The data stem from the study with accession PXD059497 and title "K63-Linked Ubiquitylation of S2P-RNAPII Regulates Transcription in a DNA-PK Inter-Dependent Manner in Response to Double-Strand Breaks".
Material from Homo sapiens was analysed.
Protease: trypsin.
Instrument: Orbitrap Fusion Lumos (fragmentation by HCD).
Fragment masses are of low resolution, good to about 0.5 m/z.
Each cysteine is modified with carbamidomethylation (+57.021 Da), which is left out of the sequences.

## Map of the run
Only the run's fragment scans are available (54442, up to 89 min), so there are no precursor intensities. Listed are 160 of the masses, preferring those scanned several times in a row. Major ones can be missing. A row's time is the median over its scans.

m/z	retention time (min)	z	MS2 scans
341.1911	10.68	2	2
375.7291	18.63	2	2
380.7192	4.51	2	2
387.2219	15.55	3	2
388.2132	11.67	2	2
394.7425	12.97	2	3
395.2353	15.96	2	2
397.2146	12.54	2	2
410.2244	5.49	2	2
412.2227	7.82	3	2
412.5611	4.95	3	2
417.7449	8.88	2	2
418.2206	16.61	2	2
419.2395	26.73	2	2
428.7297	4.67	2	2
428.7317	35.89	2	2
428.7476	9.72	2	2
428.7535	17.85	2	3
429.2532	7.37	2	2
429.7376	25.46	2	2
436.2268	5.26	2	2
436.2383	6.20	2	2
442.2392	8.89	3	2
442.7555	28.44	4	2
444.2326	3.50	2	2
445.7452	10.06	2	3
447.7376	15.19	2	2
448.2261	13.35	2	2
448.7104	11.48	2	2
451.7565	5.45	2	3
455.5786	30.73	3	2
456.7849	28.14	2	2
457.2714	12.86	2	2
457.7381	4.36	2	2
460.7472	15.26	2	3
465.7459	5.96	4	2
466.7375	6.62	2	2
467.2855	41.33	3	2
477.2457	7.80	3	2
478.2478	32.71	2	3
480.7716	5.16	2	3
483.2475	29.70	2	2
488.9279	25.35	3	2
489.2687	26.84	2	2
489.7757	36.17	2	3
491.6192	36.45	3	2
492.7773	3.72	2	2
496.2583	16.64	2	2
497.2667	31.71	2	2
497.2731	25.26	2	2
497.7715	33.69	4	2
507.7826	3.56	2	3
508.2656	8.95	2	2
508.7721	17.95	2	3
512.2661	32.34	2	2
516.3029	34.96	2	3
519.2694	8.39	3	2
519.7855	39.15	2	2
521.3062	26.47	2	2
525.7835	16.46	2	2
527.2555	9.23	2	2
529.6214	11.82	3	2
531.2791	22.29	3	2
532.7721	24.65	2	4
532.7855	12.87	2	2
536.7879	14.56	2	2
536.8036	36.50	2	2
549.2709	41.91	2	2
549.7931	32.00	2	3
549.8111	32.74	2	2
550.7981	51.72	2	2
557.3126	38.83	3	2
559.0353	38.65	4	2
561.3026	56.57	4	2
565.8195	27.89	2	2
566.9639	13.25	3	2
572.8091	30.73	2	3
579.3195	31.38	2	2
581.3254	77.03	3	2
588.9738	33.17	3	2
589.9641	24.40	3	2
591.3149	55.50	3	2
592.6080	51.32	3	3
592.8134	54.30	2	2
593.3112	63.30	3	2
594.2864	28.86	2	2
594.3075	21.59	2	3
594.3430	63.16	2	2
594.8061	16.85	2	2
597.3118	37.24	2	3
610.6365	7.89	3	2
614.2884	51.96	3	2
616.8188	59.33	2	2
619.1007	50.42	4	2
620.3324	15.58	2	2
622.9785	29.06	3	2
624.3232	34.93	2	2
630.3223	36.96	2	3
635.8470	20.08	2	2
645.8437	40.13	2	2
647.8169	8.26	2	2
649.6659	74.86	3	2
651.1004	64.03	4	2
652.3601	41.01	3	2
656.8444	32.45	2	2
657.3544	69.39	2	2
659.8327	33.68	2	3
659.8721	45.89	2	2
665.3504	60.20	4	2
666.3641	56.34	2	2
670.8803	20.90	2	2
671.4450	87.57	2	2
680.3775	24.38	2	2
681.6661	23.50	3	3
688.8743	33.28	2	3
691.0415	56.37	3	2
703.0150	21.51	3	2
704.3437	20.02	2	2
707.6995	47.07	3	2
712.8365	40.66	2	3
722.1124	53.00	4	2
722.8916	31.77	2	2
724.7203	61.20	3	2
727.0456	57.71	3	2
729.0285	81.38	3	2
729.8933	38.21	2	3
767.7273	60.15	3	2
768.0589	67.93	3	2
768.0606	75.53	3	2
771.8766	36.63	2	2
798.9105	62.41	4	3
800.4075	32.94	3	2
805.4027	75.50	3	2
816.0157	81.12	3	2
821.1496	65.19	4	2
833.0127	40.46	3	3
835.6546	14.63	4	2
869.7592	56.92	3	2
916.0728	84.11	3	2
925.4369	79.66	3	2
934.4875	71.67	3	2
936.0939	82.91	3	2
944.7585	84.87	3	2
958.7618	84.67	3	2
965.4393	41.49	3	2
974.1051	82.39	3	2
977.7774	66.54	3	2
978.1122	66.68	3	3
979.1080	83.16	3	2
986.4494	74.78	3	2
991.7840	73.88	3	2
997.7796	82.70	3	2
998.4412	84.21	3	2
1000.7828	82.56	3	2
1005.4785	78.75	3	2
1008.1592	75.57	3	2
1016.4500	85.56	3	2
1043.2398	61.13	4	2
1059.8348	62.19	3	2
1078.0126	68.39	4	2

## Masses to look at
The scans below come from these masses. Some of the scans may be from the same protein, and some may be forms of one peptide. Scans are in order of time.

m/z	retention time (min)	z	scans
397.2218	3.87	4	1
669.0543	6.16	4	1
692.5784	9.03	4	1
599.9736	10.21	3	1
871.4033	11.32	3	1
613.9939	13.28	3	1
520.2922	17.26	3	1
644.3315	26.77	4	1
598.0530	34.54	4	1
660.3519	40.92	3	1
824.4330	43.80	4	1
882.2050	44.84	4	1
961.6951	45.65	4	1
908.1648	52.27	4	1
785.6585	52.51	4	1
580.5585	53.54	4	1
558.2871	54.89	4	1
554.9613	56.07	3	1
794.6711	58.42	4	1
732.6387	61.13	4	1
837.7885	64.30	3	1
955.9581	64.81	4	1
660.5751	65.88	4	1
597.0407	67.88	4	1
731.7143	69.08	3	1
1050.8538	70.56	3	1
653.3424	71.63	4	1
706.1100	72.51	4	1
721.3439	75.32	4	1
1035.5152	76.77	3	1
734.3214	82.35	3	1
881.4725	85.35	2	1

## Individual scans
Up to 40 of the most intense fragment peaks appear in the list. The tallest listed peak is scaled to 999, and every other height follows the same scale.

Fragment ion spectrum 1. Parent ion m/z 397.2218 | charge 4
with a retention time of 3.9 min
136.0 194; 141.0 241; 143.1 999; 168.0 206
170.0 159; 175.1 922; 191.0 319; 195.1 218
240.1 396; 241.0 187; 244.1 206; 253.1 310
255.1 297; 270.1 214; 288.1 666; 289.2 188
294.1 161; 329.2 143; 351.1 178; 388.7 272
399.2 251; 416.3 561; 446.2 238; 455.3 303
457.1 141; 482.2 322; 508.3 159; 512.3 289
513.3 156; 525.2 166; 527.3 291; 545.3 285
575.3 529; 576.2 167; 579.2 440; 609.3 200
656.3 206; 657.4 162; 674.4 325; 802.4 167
Peptide: LREQEQKEEKLR
Assignment confidence: almost certain, 99%
Runners-up: none
Labelled peaks:
- 175.1: y1
- 253.1: b2-NH3
- 270.1: b2
- 288.1: y2
- 399.2: b3
- 416.3: y3
- 512.3: b8-H2O++
- 527.3: b4
- 545.3: y4
- 656.3: b5
- 674.4: y5
- 802.4: y6

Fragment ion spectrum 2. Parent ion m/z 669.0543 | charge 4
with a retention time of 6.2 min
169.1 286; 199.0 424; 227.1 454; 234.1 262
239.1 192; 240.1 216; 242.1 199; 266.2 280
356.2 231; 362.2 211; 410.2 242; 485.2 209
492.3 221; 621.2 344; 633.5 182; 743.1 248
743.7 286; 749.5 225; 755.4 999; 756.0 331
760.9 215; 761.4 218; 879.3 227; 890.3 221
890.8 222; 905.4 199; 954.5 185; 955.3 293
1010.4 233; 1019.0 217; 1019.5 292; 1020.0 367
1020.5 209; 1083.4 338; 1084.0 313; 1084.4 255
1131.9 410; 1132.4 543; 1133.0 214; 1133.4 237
Peptide: SGPPAPEEEEEEERQSGNTEQKSK at M+1
Assignment confidence: highly likely, 90%
Runners-up: none
Labelled peaks:
- 234.1: y2
- 242.1: b3
- 362.2: y3
- 410.2: b5
- 755.4: y19+++
- 760.9: y13++
- 890.3: y15++
- 954.5: y16++
- 1083.4: y18++
- 1132.4: y19++

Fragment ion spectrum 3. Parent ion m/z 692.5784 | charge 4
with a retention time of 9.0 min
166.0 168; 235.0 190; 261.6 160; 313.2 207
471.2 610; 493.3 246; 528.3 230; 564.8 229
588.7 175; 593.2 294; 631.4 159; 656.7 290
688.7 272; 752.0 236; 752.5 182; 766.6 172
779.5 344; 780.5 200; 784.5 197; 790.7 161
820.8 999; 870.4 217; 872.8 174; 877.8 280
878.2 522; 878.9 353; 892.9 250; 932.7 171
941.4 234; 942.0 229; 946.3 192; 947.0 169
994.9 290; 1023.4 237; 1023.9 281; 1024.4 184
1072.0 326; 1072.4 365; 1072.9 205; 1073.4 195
Peptide: RKADGPPGPHDGGDRPSAEARQDAYF
Assignment confidence: almost certain, 99%
Runners-up: none
Labelled peaks:
- 166.0: y1
- 313.2: b6++
- 471.2: b4
- 528.3: b5
- 564.8: b11++
- 631.4: y17+++
- 752.0: b22+++
- 766.6: y22+++
- 779.5: b8
- 780.5: b8 13C
- 820.8: y15++
- 870.4: y7
- 878.2: y16++
- 946.3: y17++
- 994.9: y18++
- 1023.9: y19++
- 1072.4: y20++

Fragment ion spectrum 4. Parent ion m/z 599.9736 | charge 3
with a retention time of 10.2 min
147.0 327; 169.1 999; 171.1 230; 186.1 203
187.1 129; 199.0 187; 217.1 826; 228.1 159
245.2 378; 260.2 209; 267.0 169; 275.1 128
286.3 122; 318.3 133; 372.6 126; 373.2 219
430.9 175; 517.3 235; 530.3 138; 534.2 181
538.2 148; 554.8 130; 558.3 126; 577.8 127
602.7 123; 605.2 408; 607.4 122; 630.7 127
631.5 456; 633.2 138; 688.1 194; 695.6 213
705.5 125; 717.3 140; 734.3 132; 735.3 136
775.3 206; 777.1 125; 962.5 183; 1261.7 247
Peptide: LMYKGEDGKAVACNIK at M+1
Assignment confidence: almost certain, 99%
Runners-up: none
Labelled peaks:
- 147.0: y1
- 217.1: a2
- 245.2: b2
- 260.2: y2
- 534.2: y4
- 538.2: y10++ or b10-H2O++
- 602.7: y11++
- 605.2: y5
- 631.5: y12++
- 695.6: y13++
- 775.3: y7
- 777.1: y14++
- 1261.7: y12

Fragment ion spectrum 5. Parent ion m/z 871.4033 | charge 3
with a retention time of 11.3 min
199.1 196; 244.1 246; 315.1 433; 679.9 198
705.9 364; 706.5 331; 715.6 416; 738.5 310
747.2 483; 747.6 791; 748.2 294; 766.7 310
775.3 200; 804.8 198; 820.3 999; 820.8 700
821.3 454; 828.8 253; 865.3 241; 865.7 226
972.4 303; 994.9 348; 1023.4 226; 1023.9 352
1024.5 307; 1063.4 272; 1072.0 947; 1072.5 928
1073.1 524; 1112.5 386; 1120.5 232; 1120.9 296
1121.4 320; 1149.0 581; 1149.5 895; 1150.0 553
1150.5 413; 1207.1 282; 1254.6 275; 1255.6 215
Peptide: KADGPPGPHDGGDRPSAEARQDAYF at M+1
Assignment confidence: highly likely, 90%
Runners-up: none
Labelled peaks:
- 315.1: b3
- 705.9: y12++
- 747.6: y21+++
- 766.7: y22+++
- 804.8: y23+++
- 820.3: y15++
- 828.8: y24+++
- 865.3: parent-H2O+++
- 972.4: b10
- 994.9: y18++
- 1023.9: y19++
- 1063.4: y20-H2O++ or y20-NH3++
- 1072.0: y20++
- 1120.9: y21++
- 1149.5: y22++
- 1254.6: y11
- 1255.6: y11 13C

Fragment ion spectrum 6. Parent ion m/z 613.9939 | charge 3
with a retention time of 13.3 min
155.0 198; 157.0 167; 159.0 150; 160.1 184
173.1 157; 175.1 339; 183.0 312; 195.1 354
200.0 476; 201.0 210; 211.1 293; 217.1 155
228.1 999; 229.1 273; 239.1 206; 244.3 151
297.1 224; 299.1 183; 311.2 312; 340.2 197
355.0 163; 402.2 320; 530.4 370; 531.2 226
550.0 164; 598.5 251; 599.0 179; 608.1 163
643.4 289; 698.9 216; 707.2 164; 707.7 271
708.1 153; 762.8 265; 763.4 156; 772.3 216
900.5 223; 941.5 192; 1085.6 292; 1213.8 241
Peptide: VQAQAEQGQQELKNLR
Assignment confidence: almost certain, 99%
Runners-up: none
Labelled peaks:
- 175.1: y1
- 200.0: a2
- 211.1: b2-NH3
- 228.1: b2
- 299.1: b3
- 402.2: y3
- 530.4: y4
- 598.5: y10-H2O++
- 608.1: parent-H2O+++
- 643.4: y5
- 707.7: y12++
- 900.5: y7
- 1085.6: y9
- 1213.8: y10

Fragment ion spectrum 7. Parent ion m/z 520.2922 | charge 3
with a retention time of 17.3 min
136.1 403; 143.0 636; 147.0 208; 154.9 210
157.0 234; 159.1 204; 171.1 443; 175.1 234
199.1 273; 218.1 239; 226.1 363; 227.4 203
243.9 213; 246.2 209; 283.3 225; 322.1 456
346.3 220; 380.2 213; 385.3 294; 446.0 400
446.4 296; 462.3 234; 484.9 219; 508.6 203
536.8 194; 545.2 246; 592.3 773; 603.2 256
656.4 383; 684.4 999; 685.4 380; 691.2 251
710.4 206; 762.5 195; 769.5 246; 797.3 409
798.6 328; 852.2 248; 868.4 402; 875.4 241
Peptide: LIRDEGLAVMDKAK
Assignment confidence: almost certain, 99%
Runners-up: none
Labelled peaks:
- 147.0: y1
- 199.1: a2
- 218.1: y2
- 346.3: y6++ or y3
- 592.3: y5
- 684.4: b6
- 685.4: b6 13C
- 691.2: y6
- 762.5: y7
- 797.3: b7
- 868.4: b8
- 875.4: y8

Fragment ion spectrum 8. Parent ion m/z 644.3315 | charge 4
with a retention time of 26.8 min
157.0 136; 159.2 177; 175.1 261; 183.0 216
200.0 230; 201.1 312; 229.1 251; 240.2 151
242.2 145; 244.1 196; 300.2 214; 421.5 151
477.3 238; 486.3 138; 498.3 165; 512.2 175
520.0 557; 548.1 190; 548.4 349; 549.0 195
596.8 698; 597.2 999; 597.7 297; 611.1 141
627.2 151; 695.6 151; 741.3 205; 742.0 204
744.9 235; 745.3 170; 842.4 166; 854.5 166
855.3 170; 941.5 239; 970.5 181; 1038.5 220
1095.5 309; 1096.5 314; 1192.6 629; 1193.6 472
Peptide: GKEKAEAQQVEALPGPSLDQWHR
Assignment confidence: almost certain, 99%
Runners-up: none
Labelled peaks:
- 157.0: y1-H2O or y2++
- 159.2: W immonium
- 175.1: y1
- 498.3: y3
- 520.0: y8++
- 548.4: y9++
- 597.2: y10++
- 741.3: y5
- 842.4: b8
- 854.5: y6
- 941.5: y7
- 970.5: b9
- 1038.5: y8
- 1095.5: y9
- 1192.6: y10
- 1193.6: y10 13C

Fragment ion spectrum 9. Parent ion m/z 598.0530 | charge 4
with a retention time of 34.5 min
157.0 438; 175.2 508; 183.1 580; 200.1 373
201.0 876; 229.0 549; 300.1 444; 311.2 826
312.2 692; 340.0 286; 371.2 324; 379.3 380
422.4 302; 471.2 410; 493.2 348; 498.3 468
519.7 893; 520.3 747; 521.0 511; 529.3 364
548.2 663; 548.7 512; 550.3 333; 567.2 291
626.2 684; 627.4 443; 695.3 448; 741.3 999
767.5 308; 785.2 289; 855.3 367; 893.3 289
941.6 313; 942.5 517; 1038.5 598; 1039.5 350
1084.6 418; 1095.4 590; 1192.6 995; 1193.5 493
Relative to scan 8, this peptide measures about 185.11 Da lighter. The peaks in common include that scan's y1, y3, y5, y7, y8, y8++, y9++ and y10. Shifted by that mass: scan 8's b9 to 785.2 (b7 here).
Peptide: EKAEAQQVEALPGPSLDQWHR
Assignment confidence: almost certain, 98%
Runners-up: none
Labelled peaks:
- 175.2: y1
- 311.2: b3-H2O
- 312.2: y2
- 371.2: y5++
- 471.2: y7++
- 498.3: y3
- 519.7: y8++
- 529.3: b5
- 548.2: y9++
- 741.3: y5
- 785.2: b7
- 941.6: y7
- 1038.5: y8
- 1084.6: b10
- 1192.6: y10
- 1193.5: y10 13C

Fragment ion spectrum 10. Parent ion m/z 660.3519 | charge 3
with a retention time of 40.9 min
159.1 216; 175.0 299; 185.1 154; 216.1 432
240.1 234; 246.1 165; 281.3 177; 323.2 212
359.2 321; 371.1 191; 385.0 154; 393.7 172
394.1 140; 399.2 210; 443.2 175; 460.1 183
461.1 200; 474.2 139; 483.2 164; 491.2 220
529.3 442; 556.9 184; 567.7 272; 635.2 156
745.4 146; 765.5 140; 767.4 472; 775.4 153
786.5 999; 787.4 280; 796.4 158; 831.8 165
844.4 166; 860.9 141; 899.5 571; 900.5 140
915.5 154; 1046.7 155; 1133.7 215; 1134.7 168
Peptide: TSKEGVDESFIKEAVLAR
Assignment confidence: almost certain, 99%
Runners-up: none
Labelled peaks:
- 159.1: b3++
- 175.0: y1
- 246.1: y2
- 359.2: y3
- 393.7: y7++
- 460.1: y12+++
- 529.3: y5
- 567.7: y10++
- 767.4: y14++
- 786.5: y7
- 787.4: y7 13C
- 831.8: y15++
- 899.5: y8
- 900.5: y8 13C
- 1046.7: y9
- 1133.7: y10
- 1134.7: y10 13C

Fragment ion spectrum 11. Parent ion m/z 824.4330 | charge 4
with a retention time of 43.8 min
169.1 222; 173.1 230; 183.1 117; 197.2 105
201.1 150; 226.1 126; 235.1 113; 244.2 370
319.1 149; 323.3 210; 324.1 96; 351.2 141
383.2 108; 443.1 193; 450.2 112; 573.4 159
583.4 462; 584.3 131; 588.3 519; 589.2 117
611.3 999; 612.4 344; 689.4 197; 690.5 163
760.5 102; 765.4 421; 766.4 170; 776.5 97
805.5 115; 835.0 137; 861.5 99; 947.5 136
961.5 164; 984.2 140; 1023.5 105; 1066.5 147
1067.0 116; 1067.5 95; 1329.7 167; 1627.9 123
Peptide: RASAGPAPGPVVTAEGLHPSLPSPTGNSTPLGSSK
Assignment confidence: highly likely, 90%
Runners-up: none
Labelled peaks:
- 383.2: b9++
- 443.1: b5
- 573.4: y12++
- 583.4: a7 or b19-H2O+++
- 588.3: y6
- 589.2: y6 13C
- 611.3: b7
- 612.4: b7 13C
- 689.4: y7
- 765.4: b9
- 776.5: y8
- 835.0: b18++
- 947.5: y10
- 961.5: b11
- 1066.5: b23-H2O++
- 1329.7: y14

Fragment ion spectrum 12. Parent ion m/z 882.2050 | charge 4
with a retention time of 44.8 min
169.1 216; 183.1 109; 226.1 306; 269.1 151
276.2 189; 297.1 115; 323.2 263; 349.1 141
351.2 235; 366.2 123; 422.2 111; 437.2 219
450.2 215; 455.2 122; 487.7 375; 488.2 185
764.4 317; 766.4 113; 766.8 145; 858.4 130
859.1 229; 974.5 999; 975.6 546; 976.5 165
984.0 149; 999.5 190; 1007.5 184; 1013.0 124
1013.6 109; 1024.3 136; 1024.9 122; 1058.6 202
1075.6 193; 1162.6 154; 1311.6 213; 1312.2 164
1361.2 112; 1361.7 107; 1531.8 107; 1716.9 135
Peptide: ASAGPAPGPVVTAEGLHPSLPSPTGNSTPLGSSKETR at M+1
Assignment confidence: more likely than not, 75%
Runners-up: ASAGPAPGPVVTAEGLHPSLPSPTGN[Deamidated]STPLGSSKETR (less likely, 15%)
A deamidated peptide is hard to tell from a heavier isotope of the unmodified one.
Labelled peaks (best match):
- 269.1: b4-H2O
- 276.2: y2
- 366.2: b5-H2O
- 437.2: b6-H2O
- 455.2: b6
- 487.7: y9++
- 764.4: y7
- 766.8: y15++
- 858.4: y17++
- 974.5: y9
- 975.6: y9 13C
- 1024.3: y31+++
- 1058.6: b13-H2O or y10-NH3
- 1075.6: y10
- 1162.6: y11
- 1311.6: y26++
- 1361.2: y27++
- 1531.8: y15

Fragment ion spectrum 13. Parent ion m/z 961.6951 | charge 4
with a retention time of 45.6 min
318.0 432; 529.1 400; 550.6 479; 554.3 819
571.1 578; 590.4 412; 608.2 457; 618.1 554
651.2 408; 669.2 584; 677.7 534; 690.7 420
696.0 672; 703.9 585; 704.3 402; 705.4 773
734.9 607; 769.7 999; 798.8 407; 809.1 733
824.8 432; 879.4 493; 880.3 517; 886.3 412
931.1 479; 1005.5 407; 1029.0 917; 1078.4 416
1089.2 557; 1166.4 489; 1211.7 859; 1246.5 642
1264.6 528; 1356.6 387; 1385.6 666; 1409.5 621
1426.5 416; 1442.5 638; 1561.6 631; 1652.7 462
Peptide: GRKNDGTFSDTSSAIIPSTHMPDANSEFSSGEIQMK at M+1
Assignment confidence: more likely than not, 75%
Runners-up: GRKNDGTFSDTSSAIIPSTHMPDAN[Deamidated]SEFSSGEIQMK (less likely, 5%)
A deamidated peptide is hard to tell from a heavier isotope of the unmodified one.
Labelled peaks (best match):
- 571.1: b5
- 590.4: b11++
- 705.4: y6
- 769.7: b15++ or y21+++
- 879.4: y8
- 1078.4: b10
- 1356.6: y12

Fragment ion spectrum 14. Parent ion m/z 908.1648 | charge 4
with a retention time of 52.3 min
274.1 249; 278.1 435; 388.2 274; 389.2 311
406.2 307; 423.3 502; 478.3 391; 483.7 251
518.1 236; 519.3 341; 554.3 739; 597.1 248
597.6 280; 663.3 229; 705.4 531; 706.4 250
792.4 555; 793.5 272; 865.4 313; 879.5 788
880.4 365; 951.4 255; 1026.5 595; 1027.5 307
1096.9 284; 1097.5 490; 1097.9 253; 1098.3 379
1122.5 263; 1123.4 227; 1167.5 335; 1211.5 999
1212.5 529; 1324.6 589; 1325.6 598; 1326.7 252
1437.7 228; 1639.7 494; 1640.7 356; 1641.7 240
Peptide: KNDGTFSDTSSAIIPSTHMPDANSEFSSGEIQMK
Assignment confidence: highly likely, 90%
Runners-up: none
Labelled peaks:
- 278.1: y2
- 388.2: y3-H2O
- 389.2: y3-NH3
- 406.2: y3
- 483.7: b9++
- 519.3: y4
- 663.3: b6
- 705.4: y6
- 706.4: y6 13C
- 792.4: y7
- 793.5: y7 13C
- 865.4: b8
- 879.5: y8
- 880.4: y8 13C
- 1026.5: y9
- 1027.5: y9 13C
- 1097.5: y20++
- 1122.5: b11-H2O
- 1211.5: b12
- 1212.5: b12 13C
- 1324.6: b13
- 1325.6: b13 13C
- 1437.7: b14
- 1639.7: y15
- 1640.7: y15 13C

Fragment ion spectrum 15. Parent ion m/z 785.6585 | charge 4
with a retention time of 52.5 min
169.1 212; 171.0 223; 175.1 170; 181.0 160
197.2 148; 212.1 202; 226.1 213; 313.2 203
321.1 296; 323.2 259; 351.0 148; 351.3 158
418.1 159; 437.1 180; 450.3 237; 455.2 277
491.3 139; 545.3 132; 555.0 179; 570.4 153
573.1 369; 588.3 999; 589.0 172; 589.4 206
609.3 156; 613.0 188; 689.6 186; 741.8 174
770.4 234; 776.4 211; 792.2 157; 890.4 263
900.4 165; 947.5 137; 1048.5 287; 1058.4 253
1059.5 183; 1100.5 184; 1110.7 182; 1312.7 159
Peptide: ASAGPAPGPVVTAEGLHPSLPSPTGNSTPLGSSK at M+1
Assignment confidence: highly likely, 90%
Runners-up: none
Labelled peaks:
- 212.1: b3-H2O
- 321.1: y3
- 437.1: b6-H2O
- 455.2: b6
- 491.3: y5
- 573.1: y12++
- 588.3: y6
- 609.3: b8
- 776.4: y8
- 890.4: y9
- 947.5: y10
- 1048.5: y11
- 1058.4: b13-H2O or y22-H2O++
- 1312.7: y14-NH3

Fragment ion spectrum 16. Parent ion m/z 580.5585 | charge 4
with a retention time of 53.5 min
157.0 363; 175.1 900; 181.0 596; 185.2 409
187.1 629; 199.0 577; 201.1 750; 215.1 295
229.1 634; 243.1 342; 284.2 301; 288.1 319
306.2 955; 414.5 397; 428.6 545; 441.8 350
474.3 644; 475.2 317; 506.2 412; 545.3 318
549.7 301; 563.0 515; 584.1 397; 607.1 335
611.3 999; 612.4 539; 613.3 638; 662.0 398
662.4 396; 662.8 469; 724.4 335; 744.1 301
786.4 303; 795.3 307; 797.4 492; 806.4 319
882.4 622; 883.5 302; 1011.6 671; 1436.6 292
Peptide: VEECKTHLPTIESAIHSVLR
Assignment confidence: almost certain, 99%
Runners-up: none
Labelled peaks:
- 157.0: y1-H2O
- 175.1: y1
- 201.1: a2
- 229.1: b2
- 288.1: y2
- 306.2: y5++
- 441.8: y12+++ or y8++
- 474.3: y4
- 563.0: y10++
- 611.3: y5
- 613.3: y11++
- 662.0: y12++
- 724.4: y6
- 882.4: y8
- 883.5: y8 13C
- 1011.6: y9

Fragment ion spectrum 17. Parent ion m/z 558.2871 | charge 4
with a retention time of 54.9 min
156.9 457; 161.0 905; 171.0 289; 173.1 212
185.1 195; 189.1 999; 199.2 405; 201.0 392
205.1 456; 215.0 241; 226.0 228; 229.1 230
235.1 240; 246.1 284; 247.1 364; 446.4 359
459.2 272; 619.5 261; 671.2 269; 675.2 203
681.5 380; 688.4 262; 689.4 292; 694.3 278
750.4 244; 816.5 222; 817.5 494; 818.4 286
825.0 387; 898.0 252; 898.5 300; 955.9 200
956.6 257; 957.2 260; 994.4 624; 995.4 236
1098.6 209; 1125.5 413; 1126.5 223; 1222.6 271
Peptide: STMDFIRFEGEVENKSLVK at M+1
Assignment confidence: almost certain, 98%
Runners-up: none
Labelled peaks:
- 161.0: a2
- 171.0: b2-H2O
- 189.1: b2
- 229.1: y2-NH3
- 246.1: y2
- 446.4: y4
- 459.2: y8++
- 688.4: y6
- 817.5: y7
- 818.4: y7 13C
- 898.5: y15++
- 955.9: y16++

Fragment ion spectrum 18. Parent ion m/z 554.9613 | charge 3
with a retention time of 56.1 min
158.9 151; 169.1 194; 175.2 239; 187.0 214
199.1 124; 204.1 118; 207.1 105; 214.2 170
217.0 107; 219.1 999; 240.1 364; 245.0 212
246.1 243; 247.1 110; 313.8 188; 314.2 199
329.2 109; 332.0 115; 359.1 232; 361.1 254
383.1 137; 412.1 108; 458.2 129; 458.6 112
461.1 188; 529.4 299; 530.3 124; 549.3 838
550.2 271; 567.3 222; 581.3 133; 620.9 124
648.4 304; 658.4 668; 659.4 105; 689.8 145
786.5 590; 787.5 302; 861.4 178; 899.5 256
Against scan 10, this peptide measures about 316.17 Da lighter. Recurring here: scan 10's y1, y2, y3, y5, y7, y8 and y10++.
Peptide: EGVDESFIKEAVLAR
Assignment confidence: almost certain, 99%
Runners-up: none
Labelled peaks:
- 169.1: b2-H2O
- 175.2: y1
- 187.0: b2
- 246.1: y2
- 359.1: y3
- 383.1: b4-H2O or b7++
- 458.2: y4
- 529.4: y5
- 549.3: parent-H2O+++
- 567.3: y10++
- 658.4: y6
- 659.4: y6 13C
- 689.8: y12++
- 786.5: y7
- 787.5: y7 13C
- 899.5: y8

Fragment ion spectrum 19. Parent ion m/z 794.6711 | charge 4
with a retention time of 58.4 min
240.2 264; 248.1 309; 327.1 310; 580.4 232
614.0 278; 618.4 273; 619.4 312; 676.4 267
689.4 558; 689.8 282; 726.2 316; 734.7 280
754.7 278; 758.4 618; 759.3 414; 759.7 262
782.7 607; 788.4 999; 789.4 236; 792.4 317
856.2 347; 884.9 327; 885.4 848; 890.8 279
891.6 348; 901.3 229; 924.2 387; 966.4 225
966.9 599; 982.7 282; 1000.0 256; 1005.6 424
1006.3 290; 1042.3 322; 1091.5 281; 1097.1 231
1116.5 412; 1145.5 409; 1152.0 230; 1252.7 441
Peptide: ESRWAKPKELEDLEGYQNTIVAGSLITK
Assignment confidence: highly likely, 90%
Runners-up: none
Labelled peaks:
- 248.1: y2
- 618.4: y6
- 689.4: y7
- 758.4: b6
- 788.4: y8
- 789.4: y8 13C
- 792.4: b13++
- 856.2: b14++
- 885.4: b15++
- 966.9: b16++
- 1097.1: y20++
- 1116.5: y11
- 1152.0: y21-H2O++

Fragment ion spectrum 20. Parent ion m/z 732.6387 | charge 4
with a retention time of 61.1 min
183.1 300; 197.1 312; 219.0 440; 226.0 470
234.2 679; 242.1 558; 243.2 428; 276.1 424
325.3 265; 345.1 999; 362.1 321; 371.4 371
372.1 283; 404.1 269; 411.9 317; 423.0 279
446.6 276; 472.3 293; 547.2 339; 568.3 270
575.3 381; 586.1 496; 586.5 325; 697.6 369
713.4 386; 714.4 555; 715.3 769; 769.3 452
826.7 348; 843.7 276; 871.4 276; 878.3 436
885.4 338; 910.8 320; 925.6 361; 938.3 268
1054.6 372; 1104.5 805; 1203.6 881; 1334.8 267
Peptide: FAKVENQYQLLKLETNEFQQLQSK at M+1
Assignment confidence: highly likely, 90%
Runners-up: none
Labelled peaks:
- 219.0: b2
- 234.2: y2
- 345.1: b6++ or y3-NH3
- 362.1: y3
- 575.3: b5
- 878.3: y7
- 1203.6: b10-H2O
- 1334.8: b11

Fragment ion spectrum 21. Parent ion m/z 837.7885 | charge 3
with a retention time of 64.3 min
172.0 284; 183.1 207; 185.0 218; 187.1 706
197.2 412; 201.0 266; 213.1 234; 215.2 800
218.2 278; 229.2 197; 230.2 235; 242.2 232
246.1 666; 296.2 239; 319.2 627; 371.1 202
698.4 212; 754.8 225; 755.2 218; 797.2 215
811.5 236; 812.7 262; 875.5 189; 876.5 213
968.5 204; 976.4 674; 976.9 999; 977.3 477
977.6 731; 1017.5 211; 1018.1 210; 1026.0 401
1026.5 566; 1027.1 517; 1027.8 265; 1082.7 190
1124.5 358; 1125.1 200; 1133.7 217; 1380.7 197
Peptide: KKLSDLQTQLSHEIQSDVLTIN at M+1
Assignment confidence: highly likely, 90%
Runners-up: none
Labelled peaks:
- 229.2: a2 or b4++
- 246.1: y2
- 754.8: b13++
- 811.5: b14++
- 875.5: b15++
- 976.9: b17++
- 1017.5: b18-NH3++ or b18-H2O++
- 1026.5: b18++
- 1082.7: b19++

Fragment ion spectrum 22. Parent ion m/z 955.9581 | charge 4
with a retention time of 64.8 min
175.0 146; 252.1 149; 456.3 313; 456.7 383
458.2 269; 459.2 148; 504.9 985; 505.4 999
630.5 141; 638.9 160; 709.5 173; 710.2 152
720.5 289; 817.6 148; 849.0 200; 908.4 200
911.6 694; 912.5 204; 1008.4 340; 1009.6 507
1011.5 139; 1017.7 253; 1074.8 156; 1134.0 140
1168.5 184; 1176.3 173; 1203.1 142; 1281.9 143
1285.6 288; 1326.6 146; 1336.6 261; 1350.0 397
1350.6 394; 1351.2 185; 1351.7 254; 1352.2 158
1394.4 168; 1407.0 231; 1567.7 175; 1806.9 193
Peptide: YSTSVVEKTHGCPEWREECSFELPPGALDGLLR at M+1
Assignment confidence: highly likely, 90%
Runners-up: none
Labelled peaks:
- 175.0: y1
- 456.7: y9++
- 458.2: y4
- 504.9: y10++
- 911.6: y9
- 912.5: y9 13C
- 1008.4: y10
- 1168.5: b19++
- 1203.1: b20-H2O++
- 1285.6: b21++
- 1350.0: b22++
- 1407.0: b23++
- 1567.7: b27++

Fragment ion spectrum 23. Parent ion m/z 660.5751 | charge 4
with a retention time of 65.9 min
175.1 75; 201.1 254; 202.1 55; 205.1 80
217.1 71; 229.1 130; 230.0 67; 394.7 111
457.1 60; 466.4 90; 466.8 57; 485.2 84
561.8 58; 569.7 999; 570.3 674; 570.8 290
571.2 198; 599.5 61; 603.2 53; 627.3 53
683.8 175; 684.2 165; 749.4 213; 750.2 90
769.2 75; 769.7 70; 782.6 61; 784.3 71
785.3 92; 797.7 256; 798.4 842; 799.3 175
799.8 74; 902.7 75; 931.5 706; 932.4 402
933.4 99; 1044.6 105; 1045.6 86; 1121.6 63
Peptide: FGEIRNVDIPMLDPYREEMTGR at M+1
Assignment confidence: almost certain, 99%
Runners-up: none
Labelled peaks:
- 175.1: y1
- 205.1: b2
- 466.4: b8++
- 569.7: y9++
- 570.3: y14+++
- 603.2: b5
- 627.3: y10++
- 683.8: y11++
- 749.4: y12++
- 769.2: y19+++
- 797.7: y13++
- 931.5: b8
- 932.4: b8 13C
- 1044.6: b9
- 1045.6: b9 13C
- 1121.6: y9-NH3

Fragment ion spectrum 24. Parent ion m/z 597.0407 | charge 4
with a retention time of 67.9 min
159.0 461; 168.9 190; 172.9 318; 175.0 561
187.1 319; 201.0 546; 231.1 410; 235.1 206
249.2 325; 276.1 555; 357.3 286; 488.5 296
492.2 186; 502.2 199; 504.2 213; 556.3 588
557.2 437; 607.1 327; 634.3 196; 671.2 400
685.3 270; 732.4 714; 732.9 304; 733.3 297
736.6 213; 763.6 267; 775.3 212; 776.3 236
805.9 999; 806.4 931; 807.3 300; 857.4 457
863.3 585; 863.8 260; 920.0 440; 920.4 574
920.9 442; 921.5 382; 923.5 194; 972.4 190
Peptide: AAEFKIDFPTRHDWDSFFR
Assignment confidence: almost certain, 99%
Runners-up: none
Labelled peaks:
- 159.0: W immonium
- 175.0: y1
- 235.1: y3++
- 488.5: y11+++
- 556.3: y4
- 671.2: y5
- 732.4: y11++
- 775.3: b7
- 805.9: y12++
- 857.4: y6
- 863.3: y13++
- 920.4: y14++
- 972.4: y7

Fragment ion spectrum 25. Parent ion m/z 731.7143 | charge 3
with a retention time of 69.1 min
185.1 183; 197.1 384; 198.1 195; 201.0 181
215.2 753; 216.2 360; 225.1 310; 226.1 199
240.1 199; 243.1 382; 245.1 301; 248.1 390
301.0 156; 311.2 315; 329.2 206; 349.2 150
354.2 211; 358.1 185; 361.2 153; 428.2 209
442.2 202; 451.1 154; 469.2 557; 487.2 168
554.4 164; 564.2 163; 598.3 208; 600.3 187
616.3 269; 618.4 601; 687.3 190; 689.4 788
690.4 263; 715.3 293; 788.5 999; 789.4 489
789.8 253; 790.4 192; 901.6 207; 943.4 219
Compared with scan 19, the neutral mass is about 982.53 Da lighter. Recurring here: scan 19's y2, y6, y7 and y8.
Peptide: ELEDLEGYQNTIVAGSLITK
Assignment confidence: highly likely, 90%
Runners-up: none
Labelled peaks:
- 215.2: a2
- 225.1: b2-H2O
- 243.1: b2
- 248.1: y2
- 354.2: b3-H2O
- 361.2: y3
- 469.2: b4-H2O
- 487.2: b4
- 600.3: b5
- 618.4: y6
- 689.4: y7
- 690.4: y7 13C
- 788.5: y8
- 789.4: y8 13C
- 901.6: y9

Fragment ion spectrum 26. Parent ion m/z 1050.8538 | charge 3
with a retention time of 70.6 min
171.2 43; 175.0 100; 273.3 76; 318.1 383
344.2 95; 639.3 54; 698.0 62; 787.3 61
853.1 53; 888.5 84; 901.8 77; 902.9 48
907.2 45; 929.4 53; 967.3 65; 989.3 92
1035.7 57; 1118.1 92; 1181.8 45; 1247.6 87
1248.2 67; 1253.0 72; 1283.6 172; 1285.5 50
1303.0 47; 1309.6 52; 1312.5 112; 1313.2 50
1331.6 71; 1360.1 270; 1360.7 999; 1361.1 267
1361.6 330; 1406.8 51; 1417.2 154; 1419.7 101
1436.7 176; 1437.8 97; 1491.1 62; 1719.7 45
Peptide: GLFLPEDENLREKGDWSQFTLWQQGR at M+1
Assignment confidence: highly likely, 85%
Runners-up: none
Labelled peaks:
- 171.2: b2
- 175.0: y1
- 318.1: b3
- 639.3: b6-H2O
- 787.3: y6
- 888.5: y7
- 907.2: y22+++
- 1035.7: y8
- 1247.6: y20++
- 1331.6: b22++
- 1360.1: y22++
- 1417.2: y23++
- 1419.7: y11-NH3
- 1436.7: y11
- 1437.8: y11 13C

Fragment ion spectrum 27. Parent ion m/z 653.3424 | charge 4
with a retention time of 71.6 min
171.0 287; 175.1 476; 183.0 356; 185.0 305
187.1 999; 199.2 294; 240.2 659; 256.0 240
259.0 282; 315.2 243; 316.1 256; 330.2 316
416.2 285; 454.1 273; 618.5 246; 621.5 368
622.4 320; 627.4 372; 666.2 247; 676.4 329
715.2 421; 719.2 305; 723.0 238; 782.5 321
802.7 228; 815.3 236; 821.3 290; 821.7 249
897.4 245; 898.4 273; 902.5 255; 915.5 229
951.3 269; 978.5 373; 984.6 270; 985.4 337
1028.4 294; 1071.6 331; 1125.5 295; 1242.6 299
Peptide: ESGSEKPSEDVLVKVFEKFGEIR at M+1
Assignment confidence: highly likely, 90%
Runners-up: none
Labelled peaks:
- 175.1: y1
- 199.2: b2-H2O
- 256.0: b3-H2O
- 621.5: y5
- 676.4: y11++
- 715.2: b7
- 782.5: y13++
- 1028.4: b10-H2O
- 1125.5: y19++

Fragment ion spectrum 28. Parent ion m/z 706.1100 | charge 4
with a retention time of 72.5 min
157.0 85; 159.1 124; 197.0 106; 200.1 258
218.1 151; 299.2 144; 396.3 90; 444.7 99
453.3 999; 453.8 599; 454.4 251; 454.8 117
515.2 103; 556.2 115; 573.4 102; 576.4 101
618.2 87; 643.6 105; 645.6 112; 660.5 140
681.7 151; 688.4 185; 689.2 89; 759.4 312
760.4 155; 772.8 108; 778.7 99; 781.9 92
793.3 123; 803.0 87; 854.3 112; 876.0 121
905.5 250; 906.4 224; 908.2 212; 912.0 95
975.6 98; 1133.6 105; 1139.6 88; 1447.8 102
Peptide: VPSNASWEQAMKMIINDPRYSALAK at M+1
Assignment confidence: highly likely, 90%
Runners-up: none
Labelled peaks:
- 159.1: W immonium
- 197.0: b2
- 200.1: y2-H2O
- 218.1: y2
- 453.3: y8++
- 556.2: b6
- 854.3: b8-NH3
- 876.0: y15++
- 905.5: y8
- 975.6: y17++

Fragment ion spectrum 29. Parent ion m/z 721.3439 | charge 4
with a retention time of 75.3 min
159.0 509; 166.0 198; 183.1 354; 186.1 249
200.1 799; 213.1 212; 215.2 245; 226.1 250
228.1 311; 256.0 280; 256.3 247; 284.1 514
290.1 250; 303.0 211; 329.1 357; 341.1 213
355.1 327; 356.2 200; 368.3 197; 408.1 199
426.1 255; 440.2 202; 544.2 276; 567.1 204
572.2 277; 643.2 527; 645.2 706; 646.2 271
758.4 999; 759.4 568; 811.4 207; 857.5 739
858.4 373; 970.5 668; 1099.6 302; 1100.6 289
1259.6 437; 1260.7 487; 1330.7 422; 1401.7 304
Peptide: AQEADAGPAPWAASSAAACELVLTTMHR
Assignment confidence: highly likely, 90%
Runners-up: none
Labelled peaks:
- 159.0: W immonium
- 183.1: b2-NH3
- 200.1: b2
- 329.1: b3
- 426.1: y3-NH3
- 544.2: y4
- 643.2: b7
- 645.2: y5
- 646.2: y5 13C
- 758.4: y6
- 759.4: y6 13C
- 811.4: b9
- 857.5: y7
- 858.4: y7 13C
- 970.5: y8
- 1099.6: y9
- 1259.6: y10
- 1330.7: y11
- 1401.7: y12

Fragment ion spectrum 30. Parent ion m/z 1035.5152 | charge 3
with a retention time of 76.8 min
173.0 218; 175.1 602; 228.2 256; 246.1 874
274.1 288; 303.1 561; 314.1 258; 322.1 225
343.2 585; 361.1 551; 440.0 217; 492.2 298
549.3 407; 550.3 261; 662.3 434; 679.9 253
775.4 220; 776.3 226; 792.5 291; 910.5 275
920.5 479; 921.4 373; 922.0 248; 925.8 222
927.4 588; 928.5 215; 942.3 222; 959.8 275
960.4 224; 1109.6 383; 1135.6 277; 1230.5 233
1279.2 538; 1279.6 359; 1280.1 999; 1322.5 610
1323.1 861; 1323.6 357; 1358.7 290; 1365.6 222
Peptide: CLSVSPGGQWLVSGSDDGSLRLWEVATAR at M+1
Assignment confidence: highly likely, 90%
Runners-up: none
Labelled peaks:
- 175.1: y1
- 228.2: y2-H2O
- 246.1: y2 or a2
- 274.1: b2
- 343.2: b3-H2O
- 361.1: b3
- 679.9: y12++
- 910.5: y17++
- 959.8: y18++
- 1109.6: y20++
- 1230.5: y23++
- 1279.2: y24++
- 1323.1: y25++
- 1358.7: y12

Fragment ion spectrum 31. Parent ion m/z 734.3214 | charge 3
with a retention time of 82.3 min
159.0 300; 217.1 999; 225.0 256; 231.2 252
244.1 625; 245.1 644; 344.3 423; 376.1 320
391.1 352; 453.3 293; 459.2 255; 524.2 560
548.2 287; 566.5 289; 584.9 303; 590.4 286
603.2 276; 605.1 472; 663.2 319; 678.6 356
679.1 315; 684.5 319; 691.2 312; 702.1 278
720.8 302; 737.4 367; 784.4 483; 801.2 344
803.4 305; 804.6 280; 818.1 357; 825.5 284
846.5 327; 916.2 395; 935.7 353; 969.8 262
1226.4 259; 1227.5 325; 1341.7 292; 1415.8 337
Peptide: DELDQFLDKMDDPDYWR
Assignment confidence: about even, 60%
Runners-up: none
Labelled peaks:
- 159.0: W immonium
- 217.1: a2
- 245.1: b2
- 524.2: y3
- 801.2: y12++

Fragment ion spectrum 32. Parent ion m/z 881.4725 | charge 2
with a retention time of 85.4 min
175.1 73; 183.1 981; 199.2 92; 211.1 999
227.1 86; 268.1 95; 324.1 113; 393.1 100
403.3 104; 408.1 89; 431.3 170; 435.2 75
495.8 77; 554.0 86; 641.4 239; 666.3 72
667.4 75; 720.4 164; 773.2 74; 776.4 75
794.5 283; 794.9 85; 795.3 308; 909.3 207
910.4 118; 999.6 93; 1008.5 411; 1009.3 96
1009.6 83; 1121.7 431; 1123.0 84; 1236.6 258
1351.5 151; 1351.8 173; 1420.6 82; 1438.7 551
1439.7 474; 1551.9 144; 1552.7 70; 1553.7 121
Peptide: PLISDDIVDKLQYSR
Assignment confidence: almost certain, 99%
Runners-up: none
Labelled peaks:
- 175.1: y1
- 183.1: a2
- 211.1: b2
- 324.1: b3
- 393.1: b4-H2O
- 408.1: y3-NH3
- 495.8: y8-H2O++
- 641.4: b6
- 666.3: y5
- 667.4: y11-H2O++
- 794.5: y6
- 909.3: y7
- 910.4: y7 13C
- 1008.5: y8
- 1121.7: y9
- 1236.6: y10
- 1351.8: y11
- 1420.6: y12-H2O
- 1438.7: y12
- 1439.7: y12 13C
- 1551.9: y13
- 1552.7: y13 13C

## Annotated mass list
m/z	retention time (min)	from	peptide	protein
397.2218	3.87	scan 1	LREQEQKEEKLR	AKAP17A
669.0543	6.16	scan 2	SGPPAPEEEEEEERQSGNTEQKSK at M+1	PDS5B
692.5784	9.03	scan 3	RKADGPPGPHDGGDRPSAEARQDAYF	TBC1D10B
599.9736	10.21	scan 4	LMYKGEDGKAVACNIK at M+1	AKAP17A
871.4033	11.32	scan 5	KADGPPGPHDGGDRPSAEARQDAYF at M+1	TBC1D10B
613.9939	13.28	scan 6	VQAQAEQGQQELKNLR	KIFC1
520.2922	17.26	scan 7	LIRDEGLAVMDKAK	ASPH
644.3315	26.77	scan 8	GKEKAEAQQVEALPGPSLDQWHR	ARL6IP4
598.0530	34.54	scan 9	EKAEAQQVEALPGPSLDQWHR	ARL6IP4
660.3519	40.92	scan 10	TSKEGVDESFIKEAVLAR	HEATR1
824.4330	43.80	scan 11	RASAGPAPGPVVTAEGLHPSLPSPTGNSTPLGSSK	TBC1D10B
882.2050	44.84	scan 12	ASAGPAPGPVVTAEGLHPSLPSPTGNSTPLGSSKETR at M+1 (uncertain)	TBC1D10B
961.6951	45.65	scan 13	GRKNDGTFSDTSSAIIPSTHMPDANSEFSSGEIQMK at M+1 (uncertain)	RAB11FIP2, if the peptide is right
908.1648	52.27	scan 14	KNDGTFSDTSSAIIPSTHMPDANSEFSSGEIQMK	RAB11FIP2
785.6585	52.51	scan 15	ASAGPAPGPVVTAEGLHPSLPSPTGNSTPLGSSK at M+1	TBC1D10B
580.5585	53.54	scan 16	VEECKTHLPTIESAIHSVLR	IKBIP
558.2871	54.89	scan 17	STMDFIRFEGEVENKSLVK at M+1	AKAP17A
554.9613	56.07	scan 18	EGVDESFIKEAVLAR	HEATR1
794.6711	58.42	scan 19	ESRWAKPKELEDLEGYQNTIVAGSLITK	PRPF40A
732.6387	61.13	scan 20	FAKVENQYQLLKLETNEFQQLQSK at M+1	IKBIP (or a close relative)
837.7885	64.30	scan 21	KKLSDLQTQLSHEIQSDVLTIN at M+1	POLR2C
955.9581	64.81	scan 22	YSTSVVEKTHGCPEWREECSFELPPGALDGLLR at M+1	RAB11FIP5
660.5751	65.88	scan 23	FGEIRNVDIPMLDPYREEMTGR at M+1	AKAP17A
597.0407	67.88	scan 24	AAEFKIDFPTRHDWDSFFR	AKAP17A
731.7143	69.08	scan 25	ELEDLEGYQNTIVAGSLITK	PRPF40A
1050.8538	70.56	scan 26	GLFLPEDENLREKGDWSQFTLWQQGR at M+1	ASPH
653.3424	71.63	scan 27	ESGSEKPSEDVLVKVFEKFGEIR at M+1	AKAP17A
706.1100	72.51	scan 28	VPSNASWEQAMKMIINDPRYSALAK at M+1	PRPF40A
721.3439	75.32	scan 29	AQEADAGPAPWAASSAAACELVLTTMHR	RAB11FIP5
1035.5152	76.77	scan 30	CLSVSPGGQWLVSGSDDGSLRLWEVATAR at M+1	BOP1
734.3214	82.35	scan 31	DELDQFLDKMDDPDYWR (uncertain)	BOP1, if the peptide is right
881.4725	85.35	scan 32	PLISDDIVDKLQYSR	POLR2C

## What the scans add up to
- Scans 1, 4, 17, 23, 24 and 27: 6 peptides of A-kinase anchor protein 17A (AKAP17A, Q02040). These scans cover residues 72-90, 114-132, 163-202, 239-254 and 388-399 of its 695 residues.
- Scans 3, 5, 11, 12 and 15: 5 peptides of TBC1 domain family member 10B (TBC1D10B, Q4KMP7). These scans cover residues 685-722 and 783-808 of its 808 residues.
- Scans 7 and 26: 2 peptides of Aspartyl/asparaginyl beta-hydroxylase (ASPH, Q12797). These scans cover residues 596-635 of its 758 residues.
- Scans 8 and 9: 2 peptides of ADP-ribosylation factor-like protein 6-interacting protein 4 (ARL6IP4, Q66PJ3). These scans cover residues 125-147 of its 237 residues.
- Scans 10 and 18: 2 peptides of HEAT repeat-containing protein 1 (HEATR1, Q9H583). These scans cover residues 508-525 of its 2144 residues.
- Scans 16 and 20: 2 peptides of Isoform 4 of Inhibitor of nuclear factor kappa-B kinase-interacting protein (IKBIP, Q70UQ0-4). These scans cover residues 69-92 and 266-285 of its 377 residues. 1 of the peptides could also come from a close relative.
- Scans 19, 25 and 28: 3 peptides of Pre-mRNA-processing factor 40 homolog A (PRPF40A, O75400). These scans cover residues 206-233 and 409-433 of its 957 residues.
- Scans 21 and 32: 2 peptides of DNA-directed RNA polymerase II subunit RPB3 (POLR2C, P19387). These scans cover residues 72-86 and 254-275 of its 275 residues.
- Scans 22 and 29: 2 peptides of Rab11 family-interacting protein 5 (RAB11FIP5, Q9BXF6). These scans cover residues 55-115 of its 653 residues.